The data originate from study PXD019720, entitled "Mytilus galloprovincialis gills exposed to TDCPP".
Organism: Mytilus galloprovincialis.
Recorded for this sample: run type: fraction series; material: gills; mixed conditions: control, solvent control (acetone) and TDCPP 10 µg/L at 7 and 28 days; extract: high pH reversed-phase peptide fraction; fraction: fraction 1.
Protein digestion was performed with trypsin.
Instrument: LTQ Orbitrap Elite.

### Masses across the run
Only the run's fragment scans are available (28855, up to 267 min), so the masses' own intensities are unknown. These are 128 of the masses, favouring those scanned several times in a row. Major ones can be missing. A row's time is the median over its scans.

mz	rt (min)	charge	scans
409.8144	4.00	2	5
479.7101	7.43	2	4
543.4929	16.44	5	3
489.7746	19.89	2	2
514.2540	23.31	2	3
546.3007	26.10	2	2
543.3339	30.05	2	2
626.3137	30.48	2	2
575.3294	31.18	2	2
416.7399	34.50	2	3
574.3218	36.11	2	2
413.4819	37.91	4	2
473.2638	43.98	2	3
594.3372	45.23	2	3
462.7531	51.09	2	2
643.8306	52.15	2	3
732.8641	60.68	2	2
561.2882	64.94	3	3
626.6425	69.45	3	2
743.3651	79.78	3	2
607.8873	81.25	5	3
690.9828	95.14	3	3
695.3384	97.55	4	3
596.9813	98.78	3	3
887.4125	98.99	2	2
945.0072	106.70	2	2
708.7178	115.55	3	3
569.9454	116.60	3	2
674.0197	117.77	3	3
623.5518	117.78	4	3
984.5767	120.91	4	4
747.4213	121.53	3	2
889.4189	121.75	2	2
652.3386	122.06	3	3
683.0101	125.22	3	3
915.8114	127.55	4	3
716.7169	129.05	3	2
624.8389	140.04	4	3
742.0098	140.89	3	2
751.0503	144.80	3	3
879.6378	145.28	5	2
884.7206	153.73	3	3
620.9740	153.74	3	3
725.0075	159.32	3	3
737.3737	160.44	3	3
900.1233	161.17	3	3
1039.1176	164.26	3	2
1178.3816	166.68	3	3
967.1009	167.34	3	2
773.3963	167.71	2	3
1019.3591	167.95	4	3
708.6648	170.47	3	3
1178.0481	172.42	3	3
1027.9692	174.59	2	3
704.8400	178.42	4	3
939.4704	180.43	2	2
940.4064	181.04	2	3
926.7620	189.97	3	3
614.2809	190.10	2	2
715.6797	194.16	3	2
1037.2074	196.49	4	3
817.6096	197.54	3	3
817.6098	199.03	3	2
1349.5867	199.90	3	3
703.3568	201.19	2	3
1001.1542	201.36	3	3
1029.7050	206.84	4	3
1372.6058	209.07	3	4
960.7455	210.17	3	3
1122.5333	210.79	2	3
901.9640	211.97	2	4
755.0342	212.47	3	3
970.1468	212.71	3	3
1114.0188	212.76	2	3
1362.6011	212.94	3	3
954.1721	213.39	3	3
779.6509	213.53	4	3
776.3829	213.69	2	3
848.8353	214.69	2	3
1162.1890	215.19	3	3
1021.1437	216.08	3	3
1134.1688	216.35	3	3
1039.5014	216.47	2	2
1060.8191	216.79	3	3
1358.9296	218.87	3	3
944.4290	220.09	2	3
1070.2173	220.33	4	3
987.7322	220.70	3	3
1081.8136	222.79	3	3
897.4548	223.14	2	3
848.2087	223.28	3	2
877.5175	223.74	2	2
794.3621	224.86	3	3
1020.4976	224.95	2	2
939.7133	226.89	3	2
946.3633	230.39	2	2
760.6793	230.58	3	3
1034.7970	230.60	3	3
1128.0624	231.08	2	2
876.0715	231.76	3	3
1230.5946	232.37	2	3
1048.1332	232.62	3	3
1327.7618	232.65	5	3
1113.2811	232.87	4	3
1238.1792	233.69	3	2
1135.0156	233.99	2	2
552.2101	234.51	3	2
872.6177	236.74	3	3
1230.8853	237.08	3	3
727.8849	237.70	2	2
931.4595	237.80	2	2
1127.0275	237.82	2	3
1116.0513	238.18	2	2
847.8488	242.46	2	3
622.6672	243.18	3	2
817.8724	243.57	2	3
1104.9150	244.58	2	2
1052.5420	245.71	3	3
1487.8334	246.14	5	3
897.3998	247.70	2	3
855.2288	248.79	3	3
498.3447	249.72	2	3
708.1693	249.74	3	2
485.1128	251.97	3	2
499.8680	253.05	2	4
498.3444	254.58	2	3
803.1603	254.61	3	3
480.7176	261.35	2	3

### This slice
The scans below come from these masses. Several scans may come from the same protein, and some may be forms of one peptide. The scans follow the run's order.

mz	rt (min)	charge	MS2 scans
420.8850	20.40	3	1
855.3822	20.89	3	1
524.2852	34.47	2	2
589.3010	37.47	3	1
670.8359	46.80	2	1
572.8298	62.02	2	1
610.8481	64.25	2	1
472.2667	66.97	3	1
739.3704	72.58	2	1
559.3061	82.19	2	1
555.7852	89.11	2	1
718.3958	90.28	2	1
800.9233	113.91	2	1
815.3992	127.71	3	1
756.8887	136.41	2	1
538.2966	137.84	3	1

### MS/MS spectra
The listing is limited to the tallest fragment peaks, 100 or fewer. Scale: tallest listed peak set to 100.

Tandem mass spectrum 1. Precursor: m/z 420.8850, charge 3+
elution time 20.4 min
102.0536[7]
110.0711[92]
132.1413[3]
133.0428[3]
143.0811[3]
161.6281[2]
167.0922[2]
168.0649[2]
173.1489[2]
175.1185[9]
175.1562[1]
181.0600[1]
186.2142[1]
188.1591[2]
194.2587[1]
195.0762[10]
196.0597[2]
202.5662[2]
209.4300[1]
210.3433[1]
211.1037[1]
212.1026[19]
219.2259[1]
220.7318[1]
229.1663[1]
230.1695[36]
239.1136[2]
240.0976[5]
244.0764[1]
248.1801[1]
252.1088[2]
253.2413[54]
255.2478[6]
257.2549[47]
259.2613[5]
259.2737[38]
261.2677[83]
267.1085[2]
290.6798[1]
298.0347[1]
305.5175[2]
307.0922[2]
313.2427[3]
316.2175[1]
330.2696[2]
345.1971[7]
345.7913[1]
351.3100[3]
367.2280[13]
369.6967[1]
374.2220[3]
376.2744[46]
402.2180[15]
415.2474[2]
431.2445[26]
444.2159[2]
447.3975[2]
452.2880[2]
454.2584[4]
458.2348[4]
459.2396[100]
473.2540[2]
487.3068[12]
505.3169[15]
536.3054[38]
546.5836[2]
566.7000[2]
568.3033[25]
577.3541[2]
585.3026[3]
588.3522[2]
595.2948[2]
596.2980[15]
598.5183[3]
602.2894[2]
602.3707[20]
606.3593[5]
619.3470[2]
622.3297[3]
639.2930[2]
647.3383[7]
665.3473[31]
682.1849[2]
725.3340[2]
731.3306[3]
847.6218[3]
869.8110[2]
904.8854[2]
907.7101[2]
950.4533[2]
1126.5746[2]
Match: (tmt)-DGGHEC(cam)K(tmt) [99%]
Assignments: [(102.0536, "imm E"), (110.0711, "imm H"), (133.0428, "imm C(cam)"), (230.1695, "intact tag"), (239.1136, "internal-HE-CO"), (252.1088, "internal-GGH"), (267.1085, "internal-HE"), (345.1971, "b1"), (374.2220, "a2"), (376.2744, "y1"), (402.2180, "b2"), (431.2445, "a3"), (459.2396, "b3"), (536.3054, "y2"), (568.3033, "a4"), (596.2980, "b4"), (647.3383, "y3-H2O"), (665.3473, "y3"), (725.3340, "b5")]

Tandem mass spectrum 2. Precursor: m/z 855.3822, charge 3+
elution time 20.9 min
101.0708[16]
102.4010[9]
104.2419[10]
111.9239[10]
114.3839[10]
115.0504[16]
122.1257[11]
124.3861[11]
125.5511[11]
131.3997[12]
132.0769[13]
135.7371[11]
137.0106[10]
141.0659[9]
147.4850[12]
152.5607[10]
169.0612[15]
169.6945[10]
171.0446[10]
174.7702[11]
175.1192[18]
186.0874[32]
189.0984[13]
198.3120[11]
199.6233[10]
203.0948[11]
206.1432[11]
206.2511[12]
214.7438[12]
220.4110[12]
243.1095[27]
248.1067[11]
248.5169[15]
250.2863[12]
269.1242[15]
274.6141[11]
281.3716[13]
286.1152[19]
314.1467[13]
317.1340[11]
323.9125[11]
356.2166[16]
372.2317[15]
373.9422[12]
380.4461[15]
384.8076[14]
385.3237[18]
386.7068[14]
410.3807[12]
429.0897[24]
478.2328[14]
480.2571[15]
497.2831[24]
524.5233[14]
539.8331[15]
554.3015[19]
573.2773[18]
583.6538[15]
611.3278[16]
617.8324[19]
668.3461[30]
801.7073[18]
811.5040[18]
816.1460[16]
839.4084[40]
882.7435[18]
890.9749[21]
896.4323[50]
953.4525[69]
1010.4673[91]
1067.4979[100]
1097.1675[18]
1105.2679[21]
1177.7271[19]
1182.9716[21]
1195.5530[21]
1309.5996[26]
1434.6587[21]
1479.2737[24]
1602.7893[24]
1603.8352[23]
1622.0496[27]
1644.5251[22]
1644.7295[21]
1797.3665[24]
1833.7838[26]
Match: GQGAGAGAGTGGGGGQGGGGQGGGGGGGGGGPPQR [90%]
Assignments: [(101.0708, "imm Q"), (169.0612, "b2-NH3"), (175.1192, "y1"), (186.0874, "b2"), (243.1095, "b3"), (269.1242, "internal-GGGP"), (314.1467, "b4"), (480.2571, "y4-NH3"), (497.2831, "y4"), (554.3015, "y5"), (611.3278, "y6"), (668.3461, "y7"), (839.4084, "y10"), (896.4323, "y11"), (953.4525, "y12"), (1010.4673, "y13"), (1067.4979, "y14"), (1195.5530, "y15"), (1309.5996, "y17")]

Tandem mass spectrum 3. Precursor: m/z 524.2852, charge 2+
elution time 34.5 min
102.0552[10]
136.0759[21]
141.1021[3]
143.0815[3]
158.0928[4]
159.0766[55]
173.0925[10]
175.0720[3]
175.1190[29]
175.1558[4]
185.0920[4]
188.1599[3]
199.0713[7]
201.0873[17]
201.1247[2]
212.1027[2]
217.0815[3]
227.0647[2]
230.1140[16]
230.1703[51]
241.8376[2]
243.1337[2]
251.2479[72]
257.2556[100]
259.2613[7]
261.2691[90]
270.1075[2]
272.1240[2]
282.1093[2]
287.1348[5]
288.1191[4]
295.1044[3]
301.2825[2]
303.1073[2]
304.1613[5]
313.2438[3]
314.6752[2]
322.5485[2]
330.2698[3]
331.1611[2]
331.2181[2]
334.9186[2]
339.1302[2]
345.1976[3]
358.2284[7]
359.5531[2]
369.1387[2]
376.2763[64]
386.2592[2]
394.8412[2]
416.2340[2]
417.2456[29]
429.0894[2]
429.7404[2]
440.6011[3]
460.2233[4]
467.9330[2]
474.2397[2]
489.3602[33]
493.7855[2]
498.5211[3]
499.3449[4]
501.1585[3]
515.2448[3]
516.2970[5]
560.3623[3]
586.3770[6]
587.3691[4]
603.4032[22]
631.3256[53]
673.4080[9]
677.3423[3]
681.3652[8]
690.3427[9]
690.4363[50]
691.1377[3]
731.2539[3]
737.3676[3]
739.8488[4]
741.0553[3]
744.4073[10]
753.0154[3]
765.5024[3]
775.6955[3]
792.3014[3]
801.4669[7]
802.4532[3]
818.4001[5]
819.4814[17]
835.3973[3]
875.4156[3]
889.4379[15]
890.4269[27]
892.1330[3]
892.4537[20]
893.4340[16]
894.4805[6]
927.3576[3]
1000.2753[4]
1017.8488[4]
Match: (tmt)-QSADIER [85%]
Assignments: [(102.0552, "imm E"), (158.0928, "y1-NH3"), (175.1190, "y1"), (230.1703, "intact tag"), (287.1348, "y2-NH3"), (304.1613, "y2"), (358.2284, "b1"), (417.2456, "y3"), (515.2448, "y4-NH3"), (516.2970, "b3"), (631.3256, "b4"), (690.3427, "y6"), (744.4073, "b5")]

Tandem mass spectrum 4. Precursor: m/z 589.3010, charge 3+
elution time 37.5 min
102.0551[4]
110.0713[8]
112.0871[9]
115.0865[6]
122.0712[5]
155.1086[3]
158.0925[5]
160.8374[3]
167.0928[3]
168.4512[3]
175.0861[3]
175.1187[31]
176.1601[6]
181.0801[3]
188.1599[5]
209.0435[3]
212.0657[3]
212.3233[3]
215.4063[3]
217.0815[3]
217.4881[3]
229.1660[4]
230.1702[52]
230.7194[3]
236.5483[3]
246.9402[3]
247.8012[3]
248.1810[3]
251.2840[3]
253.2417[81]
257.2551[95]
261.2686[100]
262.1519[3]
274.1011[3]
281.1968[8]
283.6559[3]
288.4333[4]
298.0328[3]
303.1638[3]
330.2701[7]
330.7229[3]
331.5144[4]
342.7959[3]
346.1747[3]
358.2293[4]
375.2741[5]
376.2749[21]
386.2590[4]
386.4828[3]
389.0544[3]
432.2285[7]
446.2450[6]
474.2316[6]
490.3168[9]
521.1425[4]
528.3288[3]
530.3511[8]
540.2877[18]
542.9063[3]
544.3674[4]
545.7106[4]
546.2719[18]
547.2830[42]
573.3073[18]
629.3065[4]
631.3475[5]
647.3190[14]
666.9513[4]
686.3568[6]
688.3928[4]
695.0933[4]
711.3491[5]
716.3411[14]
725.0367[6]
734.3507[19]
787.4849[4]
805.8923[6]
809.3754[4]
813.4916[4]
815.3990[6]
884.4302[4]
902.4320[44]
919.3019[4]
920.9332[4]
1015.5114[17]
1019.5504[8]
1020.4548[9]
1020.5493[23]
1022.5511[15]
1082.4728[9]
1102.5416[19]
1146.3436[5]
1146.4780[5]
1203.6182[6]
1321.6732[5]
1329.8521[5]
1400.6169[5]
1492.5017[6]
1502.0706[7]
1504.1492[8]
Match: (tmt)-DSNTSLSERPSTSR [98%]
Assignments: [(102.0551, "imm E"), (112.0871, "imm R-NH3"), (158.0925, "y1-NH3"), (175.1187, "y1"), (230.1702, "intact tag"), (262.1519, "y2"), (346.1747, "y3-NH3"), (432.2285, "b2"), (546.2719, "b3"), (547.2830, "y5"), (629.3065, "b4-H2O"), (647.3190, "b4"), (686.3568, "y6-NH3"), (711.3491, "y13²⁺"), (716.3411, "b5-H2O"), (734.3507, "b5"), (815.3990, "y7-NH3"), (902.4320, "y8-NH3"), (1015.5114, "y9-NH3"), (1102.5416, "y10-NH3")]

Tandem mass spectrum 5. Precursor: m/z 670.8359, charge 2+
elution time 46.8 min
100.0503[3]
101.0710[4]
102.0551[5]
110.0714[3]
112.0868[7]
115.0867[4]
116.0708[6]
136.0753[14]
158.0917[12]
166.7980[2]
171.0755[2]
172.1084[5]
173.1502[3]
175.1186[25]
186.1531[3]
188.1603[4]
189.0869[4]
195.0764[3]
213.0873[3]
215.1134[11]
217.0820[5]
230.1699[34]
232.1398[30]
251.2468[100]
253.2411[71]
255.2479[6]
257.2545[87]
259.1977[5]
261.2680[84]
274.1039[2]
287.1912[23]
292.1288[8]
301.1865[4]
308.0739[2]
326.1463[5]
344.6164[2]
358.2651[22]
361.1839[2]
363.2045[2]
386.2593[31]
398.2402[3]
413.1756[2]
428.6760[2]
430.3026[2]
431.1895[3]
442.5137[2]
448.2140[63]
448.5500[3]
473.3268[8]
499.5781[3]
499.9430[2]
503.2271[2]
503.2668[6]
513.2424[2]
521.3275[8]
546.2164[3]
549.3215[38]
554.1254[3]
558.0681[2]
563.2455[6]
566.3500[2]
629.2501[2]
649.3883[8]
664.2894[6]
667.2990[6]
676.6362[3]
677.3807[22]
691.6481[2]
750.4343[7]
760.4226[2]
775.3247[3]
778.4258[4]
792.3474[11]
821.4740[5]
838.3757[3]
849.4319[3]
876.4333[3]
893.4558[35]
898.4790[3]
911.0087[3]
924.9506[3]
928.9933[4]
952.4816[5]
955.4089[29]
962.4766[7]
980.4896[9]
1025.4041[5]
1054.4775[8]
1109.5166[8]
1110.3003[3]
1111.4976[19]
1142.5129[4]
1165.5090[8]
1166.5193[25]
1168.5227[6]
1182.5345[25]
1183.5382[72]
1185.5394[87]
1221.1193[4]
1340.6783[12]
Match: (tmt)-GVYQTDSEGR [99%]
Assignments: [(101.0710, "imm Q"), (102.0551, "imm E"), (112.0868, "imm R-NH3"), (136.0753, "imm Y"), (158.0917, "y1-NH3"), (175.1186, "y1"), (215.1134, "y2-NH3"), (230.1699, "intact tag"), (232.1398, "y2"), (259.1977, "a1"), (274.1039, "internal-SEG"), (287.1912, "b1"), (358.2651, "a2"), (361.1839, "y3"), (386.2593, "b2"), (431.1895, "y4-NH3"), (448.2140, "y4"), (521.3275, "a3"), (546.2164, "y5-NH3"), (549.3215, "b3"), (563.2455, "y5"), (649.3883, "a4"), (664.2894, "y6"), (677.3807, "b4"), (750.4343, "a5"), (760.4226, "b5-H2O"), (775.3247, "y7-NH3"), (778.4258, "b5"), (792.3474, "y7"), (876.4333, "b6-NH3"), (893.4558, "b6"), (955.4089, "y8"), (962.4766, "b7-H2O"), (980.4896, "b7"), (1054.4775, "y9")]

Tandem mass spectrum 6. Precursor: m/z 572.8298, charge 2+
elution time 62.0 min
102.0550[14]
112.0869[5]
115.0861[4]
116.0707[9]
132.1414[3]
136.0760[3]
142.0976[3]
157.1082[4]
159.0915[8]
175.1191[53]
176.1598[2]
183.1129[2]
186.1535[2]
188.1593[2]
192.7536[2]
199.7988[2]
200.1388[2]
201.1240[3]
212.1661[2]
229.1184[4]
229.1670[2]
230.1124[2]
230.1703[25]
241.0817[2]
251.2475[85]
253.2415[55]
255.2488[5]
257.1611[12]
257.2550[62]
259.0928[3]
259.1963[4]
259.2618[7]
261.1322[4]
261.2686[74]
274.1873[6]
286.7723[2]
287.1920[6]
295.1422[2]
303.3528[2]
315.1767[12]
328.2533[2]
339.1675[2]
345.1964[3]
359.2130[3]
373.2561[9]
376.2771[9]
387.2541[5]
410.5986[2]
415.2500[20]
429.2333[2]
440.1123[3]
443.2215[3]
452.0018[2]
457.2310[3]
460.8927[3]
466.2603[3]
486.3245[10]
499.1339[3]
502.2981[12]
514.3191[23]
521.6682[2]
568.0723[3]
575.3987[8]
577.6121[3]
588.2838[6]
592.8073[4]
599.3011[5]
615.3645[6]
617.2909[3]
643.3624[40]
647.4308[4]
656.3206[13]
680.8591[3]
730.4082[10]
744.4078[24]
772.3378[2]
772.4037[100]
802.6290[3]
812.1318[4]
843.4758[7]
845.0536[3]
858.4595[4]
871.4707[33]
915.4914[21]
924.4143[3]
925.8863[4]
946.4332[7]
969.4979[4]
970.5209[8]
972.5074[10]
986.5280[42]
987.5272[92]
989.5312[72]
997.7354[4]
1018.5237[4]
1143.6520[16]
Match: (tmt)-GQVEEVVR [99%]
Assignments: [(102.0550, "imm E"), (112.0869, "imm R-NH3"), (157.1082, "y1-H2O"), (175.1191, "y1"), (230.1703, "intact tag"), (257.1611, "y2-NH3"), (259.1963, "a1"), (274.1873, "y2"), (287.1920, "b1"), (373.2561, "y3"), (387.2541, "a2"), (415.2500, "b2"), (457.2310, "internal-VEEV"), (486.3245, "a3"), (502.2981, "y4"), (514.3191, "b3"), (615.3645, "a4"), (643.3624, "b4"), (730.4082, "y6"), (744.4078, "a5"), (772.4037, "b5"), (843.4758, "a6"), (858.4595, "y7"), (871.4707, "b6")]

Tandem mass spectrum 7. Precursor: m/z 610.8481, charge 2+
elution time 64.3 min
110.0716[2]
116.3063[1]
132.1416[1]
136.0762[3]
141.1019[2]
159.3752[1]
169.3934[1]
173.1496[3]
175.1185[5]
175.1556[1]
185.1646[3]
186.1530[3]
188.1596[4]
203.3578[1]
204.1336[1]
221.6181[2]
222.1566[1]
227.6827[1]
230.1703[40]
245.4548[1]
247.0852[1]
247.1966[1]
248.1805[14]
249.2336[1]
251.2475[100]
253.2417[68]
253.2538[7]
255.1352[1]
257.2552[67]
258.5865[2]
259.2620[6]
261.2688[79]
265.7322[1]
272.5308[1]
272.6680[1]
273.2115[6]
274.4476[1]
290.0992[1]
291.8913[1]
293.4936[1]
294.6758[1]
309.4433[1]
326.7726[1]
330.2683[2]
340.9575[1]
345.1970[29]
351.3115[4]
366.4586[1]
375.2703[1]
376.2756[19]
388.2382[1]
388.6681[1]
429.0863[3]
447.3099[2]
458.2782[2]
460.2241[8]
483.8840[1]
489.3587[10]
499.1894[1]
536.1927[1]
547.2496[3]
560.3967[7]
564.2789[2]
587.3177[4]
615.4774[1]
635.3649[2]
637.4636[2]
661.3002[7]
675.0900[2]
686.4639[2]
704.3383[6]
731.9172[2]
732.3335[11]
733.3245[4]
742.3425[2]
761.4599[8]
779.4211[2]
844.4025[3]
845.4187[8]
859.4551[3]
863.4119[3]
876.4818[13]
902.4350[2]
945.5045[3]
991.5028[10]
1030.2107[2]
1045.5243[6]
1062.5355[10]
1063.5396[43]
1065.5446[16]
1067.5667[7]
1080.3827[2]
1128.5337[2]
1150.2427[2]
Match: (tmt)-N(deam)DSNAIK(tmt) [99%]
Assignments: [(230.1703, "intact tag"), (345.1970, "b1"), (376.2756, "y1"), (460.2241, "b2"), (489.3587, "y2"), (547.2496, "b3"), (560.3967, "y3"), (661.3002, "b4"), (704.3383, "a5"), (732.3335, "b5"), (845.4187, "b6")]

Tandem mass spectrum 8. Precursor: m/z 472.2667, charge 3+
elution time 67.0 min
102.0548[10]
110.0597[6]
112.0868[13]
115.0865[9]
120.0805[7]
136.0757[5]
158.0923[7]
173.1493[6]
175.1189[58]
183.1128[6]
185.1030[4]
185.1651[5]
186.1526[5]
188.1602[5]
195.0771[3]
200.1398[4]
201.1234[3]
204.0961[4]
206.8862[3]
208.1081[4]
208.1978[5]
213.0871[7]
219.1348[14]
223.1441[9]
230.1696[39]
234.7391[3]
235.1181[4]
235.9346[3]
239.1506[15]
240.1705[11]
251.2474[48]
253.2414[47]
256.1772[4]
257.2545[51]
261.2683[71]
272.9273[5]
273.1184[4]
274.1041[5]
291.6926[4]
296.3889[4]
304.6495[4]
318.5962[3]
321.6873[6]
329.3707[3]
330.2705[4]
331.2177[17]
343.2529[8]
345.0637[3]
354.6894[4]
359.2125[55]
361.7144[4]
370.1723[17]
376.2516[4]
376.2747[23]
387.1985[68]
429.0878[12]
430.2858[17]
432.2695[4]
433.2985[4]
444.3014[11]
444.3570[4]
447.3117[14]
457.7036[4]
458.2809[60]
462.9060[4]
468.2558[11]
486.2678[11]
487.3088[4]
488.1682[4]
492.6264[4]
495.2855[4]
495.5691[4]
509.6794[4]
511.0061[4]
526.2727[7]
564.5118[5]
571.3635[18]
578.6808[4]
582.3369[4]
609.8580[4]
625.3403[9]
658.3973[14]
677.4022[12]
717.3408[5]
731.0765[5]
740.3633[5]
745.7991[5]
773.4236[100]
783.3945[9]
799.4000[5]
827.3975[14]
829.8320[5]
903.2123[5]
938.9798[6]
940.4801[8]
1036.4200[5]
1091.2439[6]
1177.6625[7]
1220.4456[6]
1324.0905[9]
Match: (tmt)-EVISDVRPDR [99%]
Assignments: [(102.0548, "imm E"), (112.0868, "imm R-NH3"), (158.0923, "y1-NH3"), (175.1189, "y1"), (183.1128, "internal-IS-H2O"), (201.1234, "internal-IS"), (213.0871, "internal-PD"), (230.1696, "intact tag"), (256.1772, "internal-VR"), (273.1184, "y2-NH3"), (321.6873, "y5²⁺"), (331.2177, "a1"), (359.2125, "b1"), (370.1723, "y3-NH3"), (387.1985, "y3"), (430.2858, "a2"), (458.2809, "b2"), (468.2558, "internal-DVRP"), (526.2727, "y4-NH3"), (571.3635, "b3"), (625.3403, "y5-NH3"), (658.3973, "b4"), (740.3633, "y6-NH3"), (773.4236, "b5"), (827.3975, "y7-NH3"), (940.4801, "y8-NH3")]

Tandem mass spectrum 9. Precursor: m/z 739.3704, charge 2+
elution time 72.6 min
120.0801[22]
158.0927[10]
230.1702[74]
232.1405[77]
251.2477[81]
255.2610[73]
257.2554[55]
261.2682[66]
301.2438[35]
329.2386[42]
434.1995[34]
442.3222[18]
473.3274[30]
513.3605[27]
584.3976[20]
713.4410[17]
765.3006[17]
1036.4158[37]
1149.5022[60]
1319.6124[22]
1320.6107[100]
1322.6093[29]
Match: (tmt)-VLAAESEDSDGR [99%]
Assignments: [(158.0927, "y1-NH3"), (230.1702, "intact tag"), (232.1405, "y2"), (301.2438, "a1"), (329.2386, "b1"), (434.1995, "y4"), (442.3222, "b2"), (513.3605, "b3"), (584.3976, "b4"), (713.4410, "b5"), (765.3006, "y7"), (1036.4158, "y10"), (1149.5022, "y11")]

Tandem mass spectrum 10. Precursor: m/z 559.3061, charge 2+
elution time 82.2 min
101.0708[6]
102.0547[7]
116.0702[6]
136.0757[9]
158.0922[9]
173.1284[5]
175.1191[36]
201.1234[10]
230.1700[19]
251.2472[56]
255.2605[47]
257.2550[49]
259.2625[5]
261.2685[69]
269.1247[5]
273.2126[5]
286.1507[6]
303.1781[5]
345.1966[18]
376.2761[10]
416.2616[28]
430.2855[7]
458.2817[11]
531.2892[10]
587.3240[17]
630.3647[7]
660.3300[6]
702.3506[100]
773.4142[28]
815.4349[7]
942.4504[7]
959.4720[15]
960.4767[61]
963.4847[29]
Match: (tmt)-DIEDLQR [99%]
Assignments: [(101.0708, "imm Q"), (102.0547, "imm E"), (158.0922, "y1-NH3"), (175.1191, "y1"), (230.1700, "intact tag"), (286.1507, "y2-NH3"), (303.1781, "y2"), (345.1966, "b1"), (416.2616, "y3"), (430.2855, "a2"), (458.2817, "b2"), (531.2892, "y4"), (587.3240, "b3"), (660.3300, "y5"), (702.3506, "b4"), (773.4142, "y6"), (815.4349, "b5")]

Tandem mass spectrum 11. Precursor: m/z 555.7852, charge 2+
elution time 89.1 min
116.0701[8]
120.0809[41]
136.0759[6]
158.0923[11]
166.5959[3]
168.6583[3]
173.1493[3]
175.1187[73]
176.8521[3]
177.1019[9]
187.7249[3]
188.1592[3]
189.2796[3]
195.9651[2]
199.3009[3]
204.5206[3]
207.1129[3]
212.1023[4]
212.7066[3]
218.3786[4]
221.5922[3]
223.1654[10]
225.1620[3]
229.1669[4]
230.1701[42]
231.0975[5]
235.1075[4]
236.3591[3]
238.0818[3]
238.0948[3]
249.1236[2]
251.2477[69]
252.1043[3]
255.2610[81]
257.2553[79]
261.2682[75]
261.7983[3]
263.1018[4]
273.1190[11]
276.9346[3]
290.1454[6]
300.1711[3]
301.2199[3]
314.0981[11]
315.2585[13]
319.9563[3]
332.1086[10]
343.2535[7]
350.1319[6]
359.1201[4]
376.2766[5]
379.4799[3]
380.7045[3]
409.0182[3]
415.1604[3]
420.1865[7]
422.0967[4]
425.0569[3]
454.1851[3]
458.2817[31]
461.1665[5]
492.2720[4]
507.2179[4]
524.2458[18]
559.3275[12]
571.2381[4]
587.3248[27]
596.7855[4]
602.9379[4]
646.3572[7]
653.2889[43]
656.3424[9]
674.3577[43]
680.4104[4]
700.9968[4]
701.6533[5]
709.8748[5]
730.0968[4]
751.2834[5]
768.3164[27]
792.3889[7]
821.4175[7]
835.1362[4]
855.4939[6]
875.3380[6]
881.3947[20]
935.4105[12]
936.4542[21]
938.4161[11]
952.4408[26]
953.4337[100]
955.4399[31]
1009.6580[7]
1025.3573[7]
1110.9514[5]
Match: (tmt)-IDESFDR [95%]
Assignments: [(120.0809, "imm F"), (158.0923, "y1-NH3"), (175.1187, "y1"), (230.1701, "intact tag"), (273.1190, "y2-NH3"), (290.1454, "y2"), (314.0981, "internal-DES-H2O"), (315.2585, "a1"), (332.1086, "internal-DES"), (343.2535, "b1"), (350.1319, "internal-SFD"), (420.1865, "y3-NH3"), (458.2817, "b2"), (507.2179, "y4-NH3"), (524.2458, "y4"), (559.3275, "a3"), (587.3248, "b3"), (646.3572, "a4"), (653.2889, "y5"), (656.3424, "b4-H2O"), (674.3577, "b4"), (751.2834, "y6-NH3"), (768.3164, "y6"), (821.4175, "b5"), (936.4542, "b6")]

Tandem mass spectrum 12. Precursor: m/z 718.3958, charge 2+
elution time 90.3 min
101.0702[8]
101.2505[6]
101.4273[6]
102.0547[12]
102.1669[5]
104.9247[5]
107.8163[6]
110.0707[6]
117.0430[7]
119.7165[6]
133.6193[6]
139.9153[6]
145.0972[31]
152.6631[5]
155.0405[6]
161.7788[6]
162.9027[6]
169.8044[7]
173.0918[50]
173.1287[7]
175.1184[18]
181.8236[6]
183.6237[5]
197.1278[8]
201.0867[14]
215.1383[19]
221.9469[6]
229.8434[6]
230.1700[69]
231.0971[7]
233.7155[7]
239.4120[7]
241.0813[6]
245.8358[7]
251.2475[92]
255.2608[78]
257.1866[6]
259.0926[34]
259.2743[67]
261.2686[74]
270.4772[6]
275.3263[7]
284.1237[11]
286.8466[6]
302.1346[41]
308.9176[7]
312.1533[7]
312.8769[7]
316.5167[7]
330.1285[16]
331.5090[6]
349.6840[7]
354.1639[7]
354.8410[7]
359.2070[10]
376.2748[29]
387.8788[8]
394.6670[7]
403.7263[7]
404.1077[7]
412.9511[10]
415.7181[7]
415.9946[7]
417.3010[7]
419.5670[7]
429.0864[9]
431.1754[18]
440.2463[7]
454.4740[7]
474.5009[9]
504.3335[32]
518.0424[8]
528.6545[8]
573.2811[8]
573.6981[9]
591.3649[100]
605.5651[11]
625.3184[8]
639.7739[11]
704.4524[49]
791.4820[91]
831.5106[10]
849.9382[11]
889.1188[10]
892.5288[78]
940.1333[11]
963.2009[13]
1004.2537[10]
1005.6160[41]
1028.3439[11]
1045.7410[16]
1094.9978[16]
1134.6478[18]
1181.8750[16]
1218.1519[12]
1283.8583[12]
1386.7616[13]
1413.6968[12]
Match: TAEELTSLSQK(tmt) [99%]
Assignments: [(101.0702, "imm Q"), (102.0547, "imm E"), (145.0972, "a2"), (173.0918, "b2"), (230.1700, "intact tag"), (284.1237, "b3-H2O"), (302.1346, "b3"), (330.1285, "internal-AEE"), (376.2748, "y1"), (431.1754, "b4"), (504.3335, "y2"), (591.3649, "y3"), (704.4524, "y4"), (791.4820, "y5"), (892.5288, "y6"), (1005.6160, "y7"), (1134.6478, "y8")]

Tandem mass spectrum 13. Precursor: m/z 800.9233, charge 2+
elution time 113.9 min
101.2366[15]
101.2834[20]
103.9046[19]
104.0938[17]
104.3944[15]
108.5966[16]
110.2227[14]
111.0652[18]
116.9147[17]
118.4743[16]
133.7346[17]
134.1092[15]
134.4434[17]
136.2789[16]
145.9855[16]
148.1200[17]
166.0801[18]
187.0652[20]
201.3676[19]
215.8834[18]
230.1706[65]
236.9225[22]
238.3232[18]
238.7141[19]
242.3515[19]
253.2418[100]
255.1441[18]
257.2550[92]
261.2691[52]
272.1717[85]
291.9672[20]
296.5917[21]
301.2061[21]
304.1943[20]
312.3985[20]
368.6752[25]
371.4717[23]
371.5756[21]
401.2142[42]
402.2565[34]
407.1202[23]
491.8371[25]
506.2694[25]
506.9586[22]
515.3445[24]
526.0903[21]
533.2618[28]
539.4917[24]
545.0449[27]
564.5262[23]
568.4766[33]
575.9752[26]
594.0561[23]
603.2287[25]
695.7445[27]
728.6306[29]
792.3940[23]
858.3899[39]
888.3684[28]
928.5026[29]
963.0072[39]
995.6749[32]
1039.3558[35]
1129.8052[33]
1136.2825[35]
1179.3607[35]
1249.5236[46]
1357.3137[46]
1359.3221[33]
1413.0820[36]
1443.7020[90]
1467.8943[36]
Match: (tmt)-ATIIDNDLDEPR [65%]
Assignments: [(230.1706, "intact tag"), (255.1441, "y2-NH3"), (272.1717, "y2"), (301.2061, "b1"), (401.2142, "y3"), (402.2565, "b2"), (515.3445, "b3"), (792.3940, "parent-NH3²⁺"), (858.3899, "y7")]

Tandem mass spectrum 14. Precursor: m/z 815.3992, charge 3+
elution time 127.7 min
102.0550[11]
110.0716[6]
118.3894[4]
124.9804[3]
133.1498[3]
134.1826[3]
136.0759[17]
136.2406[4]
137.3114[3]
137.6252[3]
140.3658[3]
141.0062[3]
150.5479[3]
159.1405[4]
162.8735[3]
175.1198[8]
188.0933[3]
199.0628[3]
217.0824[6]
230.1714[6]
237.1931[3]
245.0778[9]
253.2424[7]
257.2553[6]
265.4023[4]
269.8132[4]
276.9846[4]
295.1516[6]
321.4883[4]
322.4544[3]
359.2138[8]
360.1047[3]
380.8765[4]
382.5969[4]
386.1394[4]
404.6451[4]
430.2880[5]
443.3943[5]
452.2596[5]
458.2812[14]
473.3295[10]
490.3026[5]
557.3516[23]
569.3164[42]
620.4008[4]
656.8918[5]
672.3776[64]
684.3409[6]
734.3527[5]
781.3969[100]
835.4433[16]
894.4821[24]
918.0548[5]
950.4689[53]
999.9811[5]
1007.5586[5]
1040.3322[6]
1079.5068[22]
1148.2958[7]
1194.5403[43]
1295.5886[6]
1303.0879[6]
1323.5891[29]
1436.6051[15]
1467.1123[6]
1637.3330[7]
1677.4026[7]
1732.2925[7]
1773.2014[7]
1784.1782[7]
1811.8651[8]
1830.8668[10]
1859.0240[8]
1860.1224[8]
Match: (tmt)-EVVDYDEDENILPDGTVHR [99%]
Assignments: [(102.0550, "imm E"), (110.0716, "imm H"), (136.0759, "imm Y"), (175.1198, "y1"), (217.0824, "internal-DE-CO"), (230.1714, "intact tag"), (245.0778, "internal-DE"), (295.1516, "y2-NH3"), (359.2138, "b1"), (360.1047, "internal-DED"), (430.2880, "a2"), (458.2812, "b2"), (557.3516, "b3"), (569.3164, "y5"), (672.3776, "b4"), (684.3409, "y6"), (781.3969, "y7"), (835.4433, "b5"), (894.4821, "y8"), (950.4689, "b6"), (1007.5586, "y9"), (1079.5068, "b7"), (1194.5403, "b8"), (1295.5886, "a9"), (1323.5891, "b9")]

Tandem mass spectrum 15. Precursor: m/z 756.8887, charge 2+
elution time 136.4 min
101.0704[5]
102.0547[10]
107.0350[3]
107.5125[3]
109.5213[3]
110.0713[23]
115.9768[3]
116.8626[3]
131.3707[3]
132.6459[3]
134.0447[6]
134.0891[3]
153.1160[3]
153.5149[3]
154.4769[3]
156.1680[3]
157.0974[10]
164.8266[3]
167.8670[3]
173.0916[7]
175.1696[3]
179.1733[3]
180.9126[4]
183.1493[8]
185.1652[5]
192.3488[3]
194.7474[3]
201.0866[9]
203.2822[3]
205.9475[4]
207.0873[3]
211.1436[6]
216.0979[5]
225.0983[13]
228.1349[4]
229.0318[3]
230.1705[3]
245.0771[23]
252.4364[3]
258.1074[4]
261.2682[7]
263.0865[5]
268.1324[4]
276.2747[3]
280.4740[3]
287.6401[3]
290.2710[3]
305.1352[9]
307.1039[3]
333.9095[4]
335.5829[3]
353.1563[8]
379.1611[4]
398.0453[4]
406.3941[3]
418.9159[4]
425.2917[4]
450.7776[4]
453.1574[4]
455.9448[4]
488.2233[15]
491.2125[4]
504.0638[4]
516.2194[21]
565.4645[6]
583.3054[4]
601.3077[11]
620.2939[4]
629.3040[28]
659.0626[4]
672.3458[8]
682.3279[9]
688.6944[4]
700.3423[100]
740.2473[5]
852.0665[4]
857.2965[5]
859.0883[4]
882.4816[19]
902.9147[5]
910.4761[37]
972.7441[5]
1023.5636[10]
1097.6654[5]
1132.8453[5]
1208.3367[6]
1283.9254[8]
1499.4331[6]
Match: HSQYLAPLIVGAED [99%]
Assignments: [(101.0704, "imm Q"), (102.0547, "imm E"), (110.0713, "imm H"), (134.0447, "y1"), (157.0974, "internal-VG"), (173.0916, "internal-AE-CO"), (183.1493, "internal-PL-CO"), (201.0866, "internal-AE"), (207.0873, "b2-H2O"), (211.1436, "internal-PL"), (216.0979, "internal-SQ"), (225.0983, "b2"), (228.1349, "internal-VGA"), (245.0771, "y2-H2O"), (258.1074, "internal-GAE"), (263.0865, "y2"), (353.1563, "b3"), (379.1611, "internal-SQY"), (488.2233, "a4"), (516.2194, "b4"), (601.3077, "a5"), (629.3040, "b5"), (672.3458, "a6"), (682.3279, "b6-H2O"), (700.3423, "b6"), (882.4816, "a8"), (910.4761, "b8"), (1023.5636, "b9")]

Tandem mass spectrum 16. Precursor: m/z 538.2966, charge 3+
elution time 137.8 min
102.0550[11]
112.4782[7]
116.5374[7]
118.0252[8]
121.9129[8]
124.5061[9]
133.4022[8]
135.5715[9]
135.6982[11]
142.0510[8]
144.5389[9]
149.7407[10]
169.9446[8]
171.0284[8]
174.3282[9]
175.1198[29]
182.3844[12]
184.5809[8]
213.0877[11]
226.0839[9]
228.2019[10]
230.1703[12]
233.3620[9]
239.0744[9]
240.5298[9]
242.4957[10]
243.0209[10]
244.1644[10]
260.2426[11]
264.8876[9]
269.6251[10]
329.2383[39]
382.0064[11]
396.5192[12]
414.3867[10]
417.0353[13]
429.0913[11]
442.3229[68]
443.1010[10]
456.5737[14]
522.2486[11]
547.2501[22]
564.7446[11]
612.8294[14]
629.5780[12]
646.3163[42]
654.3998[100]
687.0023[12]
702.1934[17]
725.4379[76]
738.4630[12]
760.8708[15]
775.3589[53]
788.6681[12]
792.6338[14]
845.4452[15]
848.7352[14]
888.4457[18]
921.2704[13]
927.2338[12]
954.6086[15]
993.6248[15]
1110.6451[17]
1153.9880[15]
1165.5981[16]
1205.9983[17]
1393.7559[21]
Match: (tmt)-VIPDALEVENER [99%]
Assignments: [(102.0550, "imm E"), (175.1198, "y1"), (213.0877, "internal-PD"), (230.1703, "intact tag"), (329.2383, "b1"), (442.3229, "b2"), (547.2501, "y4"), (646.3163, "y5"), (654.3998, "b4"), (725.4379, "b5"), (775.3589, "y6"), (888.4457, "y7")]

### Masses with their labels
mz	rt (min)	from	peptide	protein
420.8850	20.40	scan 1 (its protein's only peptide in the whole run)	(tmt)-DGGHEC(cam)K(tmt)	Phospholipase A2 (A0A8B6BLZ3) (rests on one peptide)
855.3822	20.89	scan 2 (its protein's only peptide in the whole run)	GQGAGAGAGTGGGGGQGGGGQGGGGGGGGGGPPQR	40S ribosomal protein S26 (A0A8B6EK07) (rests on one peptide)
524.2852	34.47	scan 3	(tmt)-QSADIER	Formin-binding protein 1 (A0A8B6GB63)
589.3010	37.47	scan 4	(tmt)-DSNTSLSERPSTSR	DNA-repair protein XRCC4 (A0A8B6EY82)
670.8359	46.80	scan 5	(tmt)-GVYQTDSEGR	Sperm-associated antigen 16 protein (A0A8B6CBF6)
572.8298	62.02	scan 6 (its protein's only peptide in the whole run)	(tmt)-GQVEEVVR	Alpha-mannosidase (A0A8B6GBC2) (rests on one peptide)
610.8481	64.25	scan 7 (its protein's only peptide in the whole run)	(tmt)-N(deam)DSNAIK(tmt)	ADP/ATP translocase (A0A8B6GV47) (rests on one peptide)
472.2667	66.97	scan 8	(tmt)-EVISDVRPDR	Uncharacterized protein (A0A8B6EPN5)
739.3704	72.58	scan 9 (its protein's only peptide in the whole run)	(tmt)-VLAAESEDSDGR	EF-hand domain-containing protein (A0A8B6CHJ2) (rests on one peptide)
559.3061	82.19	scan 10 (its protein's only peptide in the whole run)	(tmt)-DIEDLQR	Nucleoprotein TPR (A0A8B6CXG1) (rests on one peptide)
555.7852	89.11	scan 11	(tmt)-IDESFDR	Troponin T, fast skeletal muscle (A0A8B6H9B9)
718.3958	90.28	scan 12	TAEELTSLSQK(tmt)	Trifunctional enzyme subunit alpha, mitochondrial (A0A8B6CMG1)
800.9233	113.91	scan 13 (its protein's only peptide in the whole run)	(tmt)-ATIIDNDLDEPR (uncertain)	Very low-density lipoprotein receptor (A0A8B6CAI4), if the peptide is right (rests on one peptide)
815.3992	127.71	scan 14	(tmt)-EVVDYDEDENILPDGTVHR	Uncharacterized protein (A0A8B6EPN5)
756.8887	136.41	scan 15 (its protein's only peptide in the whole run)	HSQYLAPLIVGAED	a variant or close relative of Outer dense fiber protein 3 (A0A8B6DGA0) (rests on one peptide)
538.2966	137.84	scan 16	(tmt)-VIPDALEVENER	Lethal(2) giant larvae protein (A0A8B6C4P6)

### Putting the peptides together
- Scans 8 and 14: 2 peptides of Uncharacterized protein (MGAL_10B092265B, A0A8B6EPN5). These scans cover residues 414-423 and 930-948 of its 1240 residues.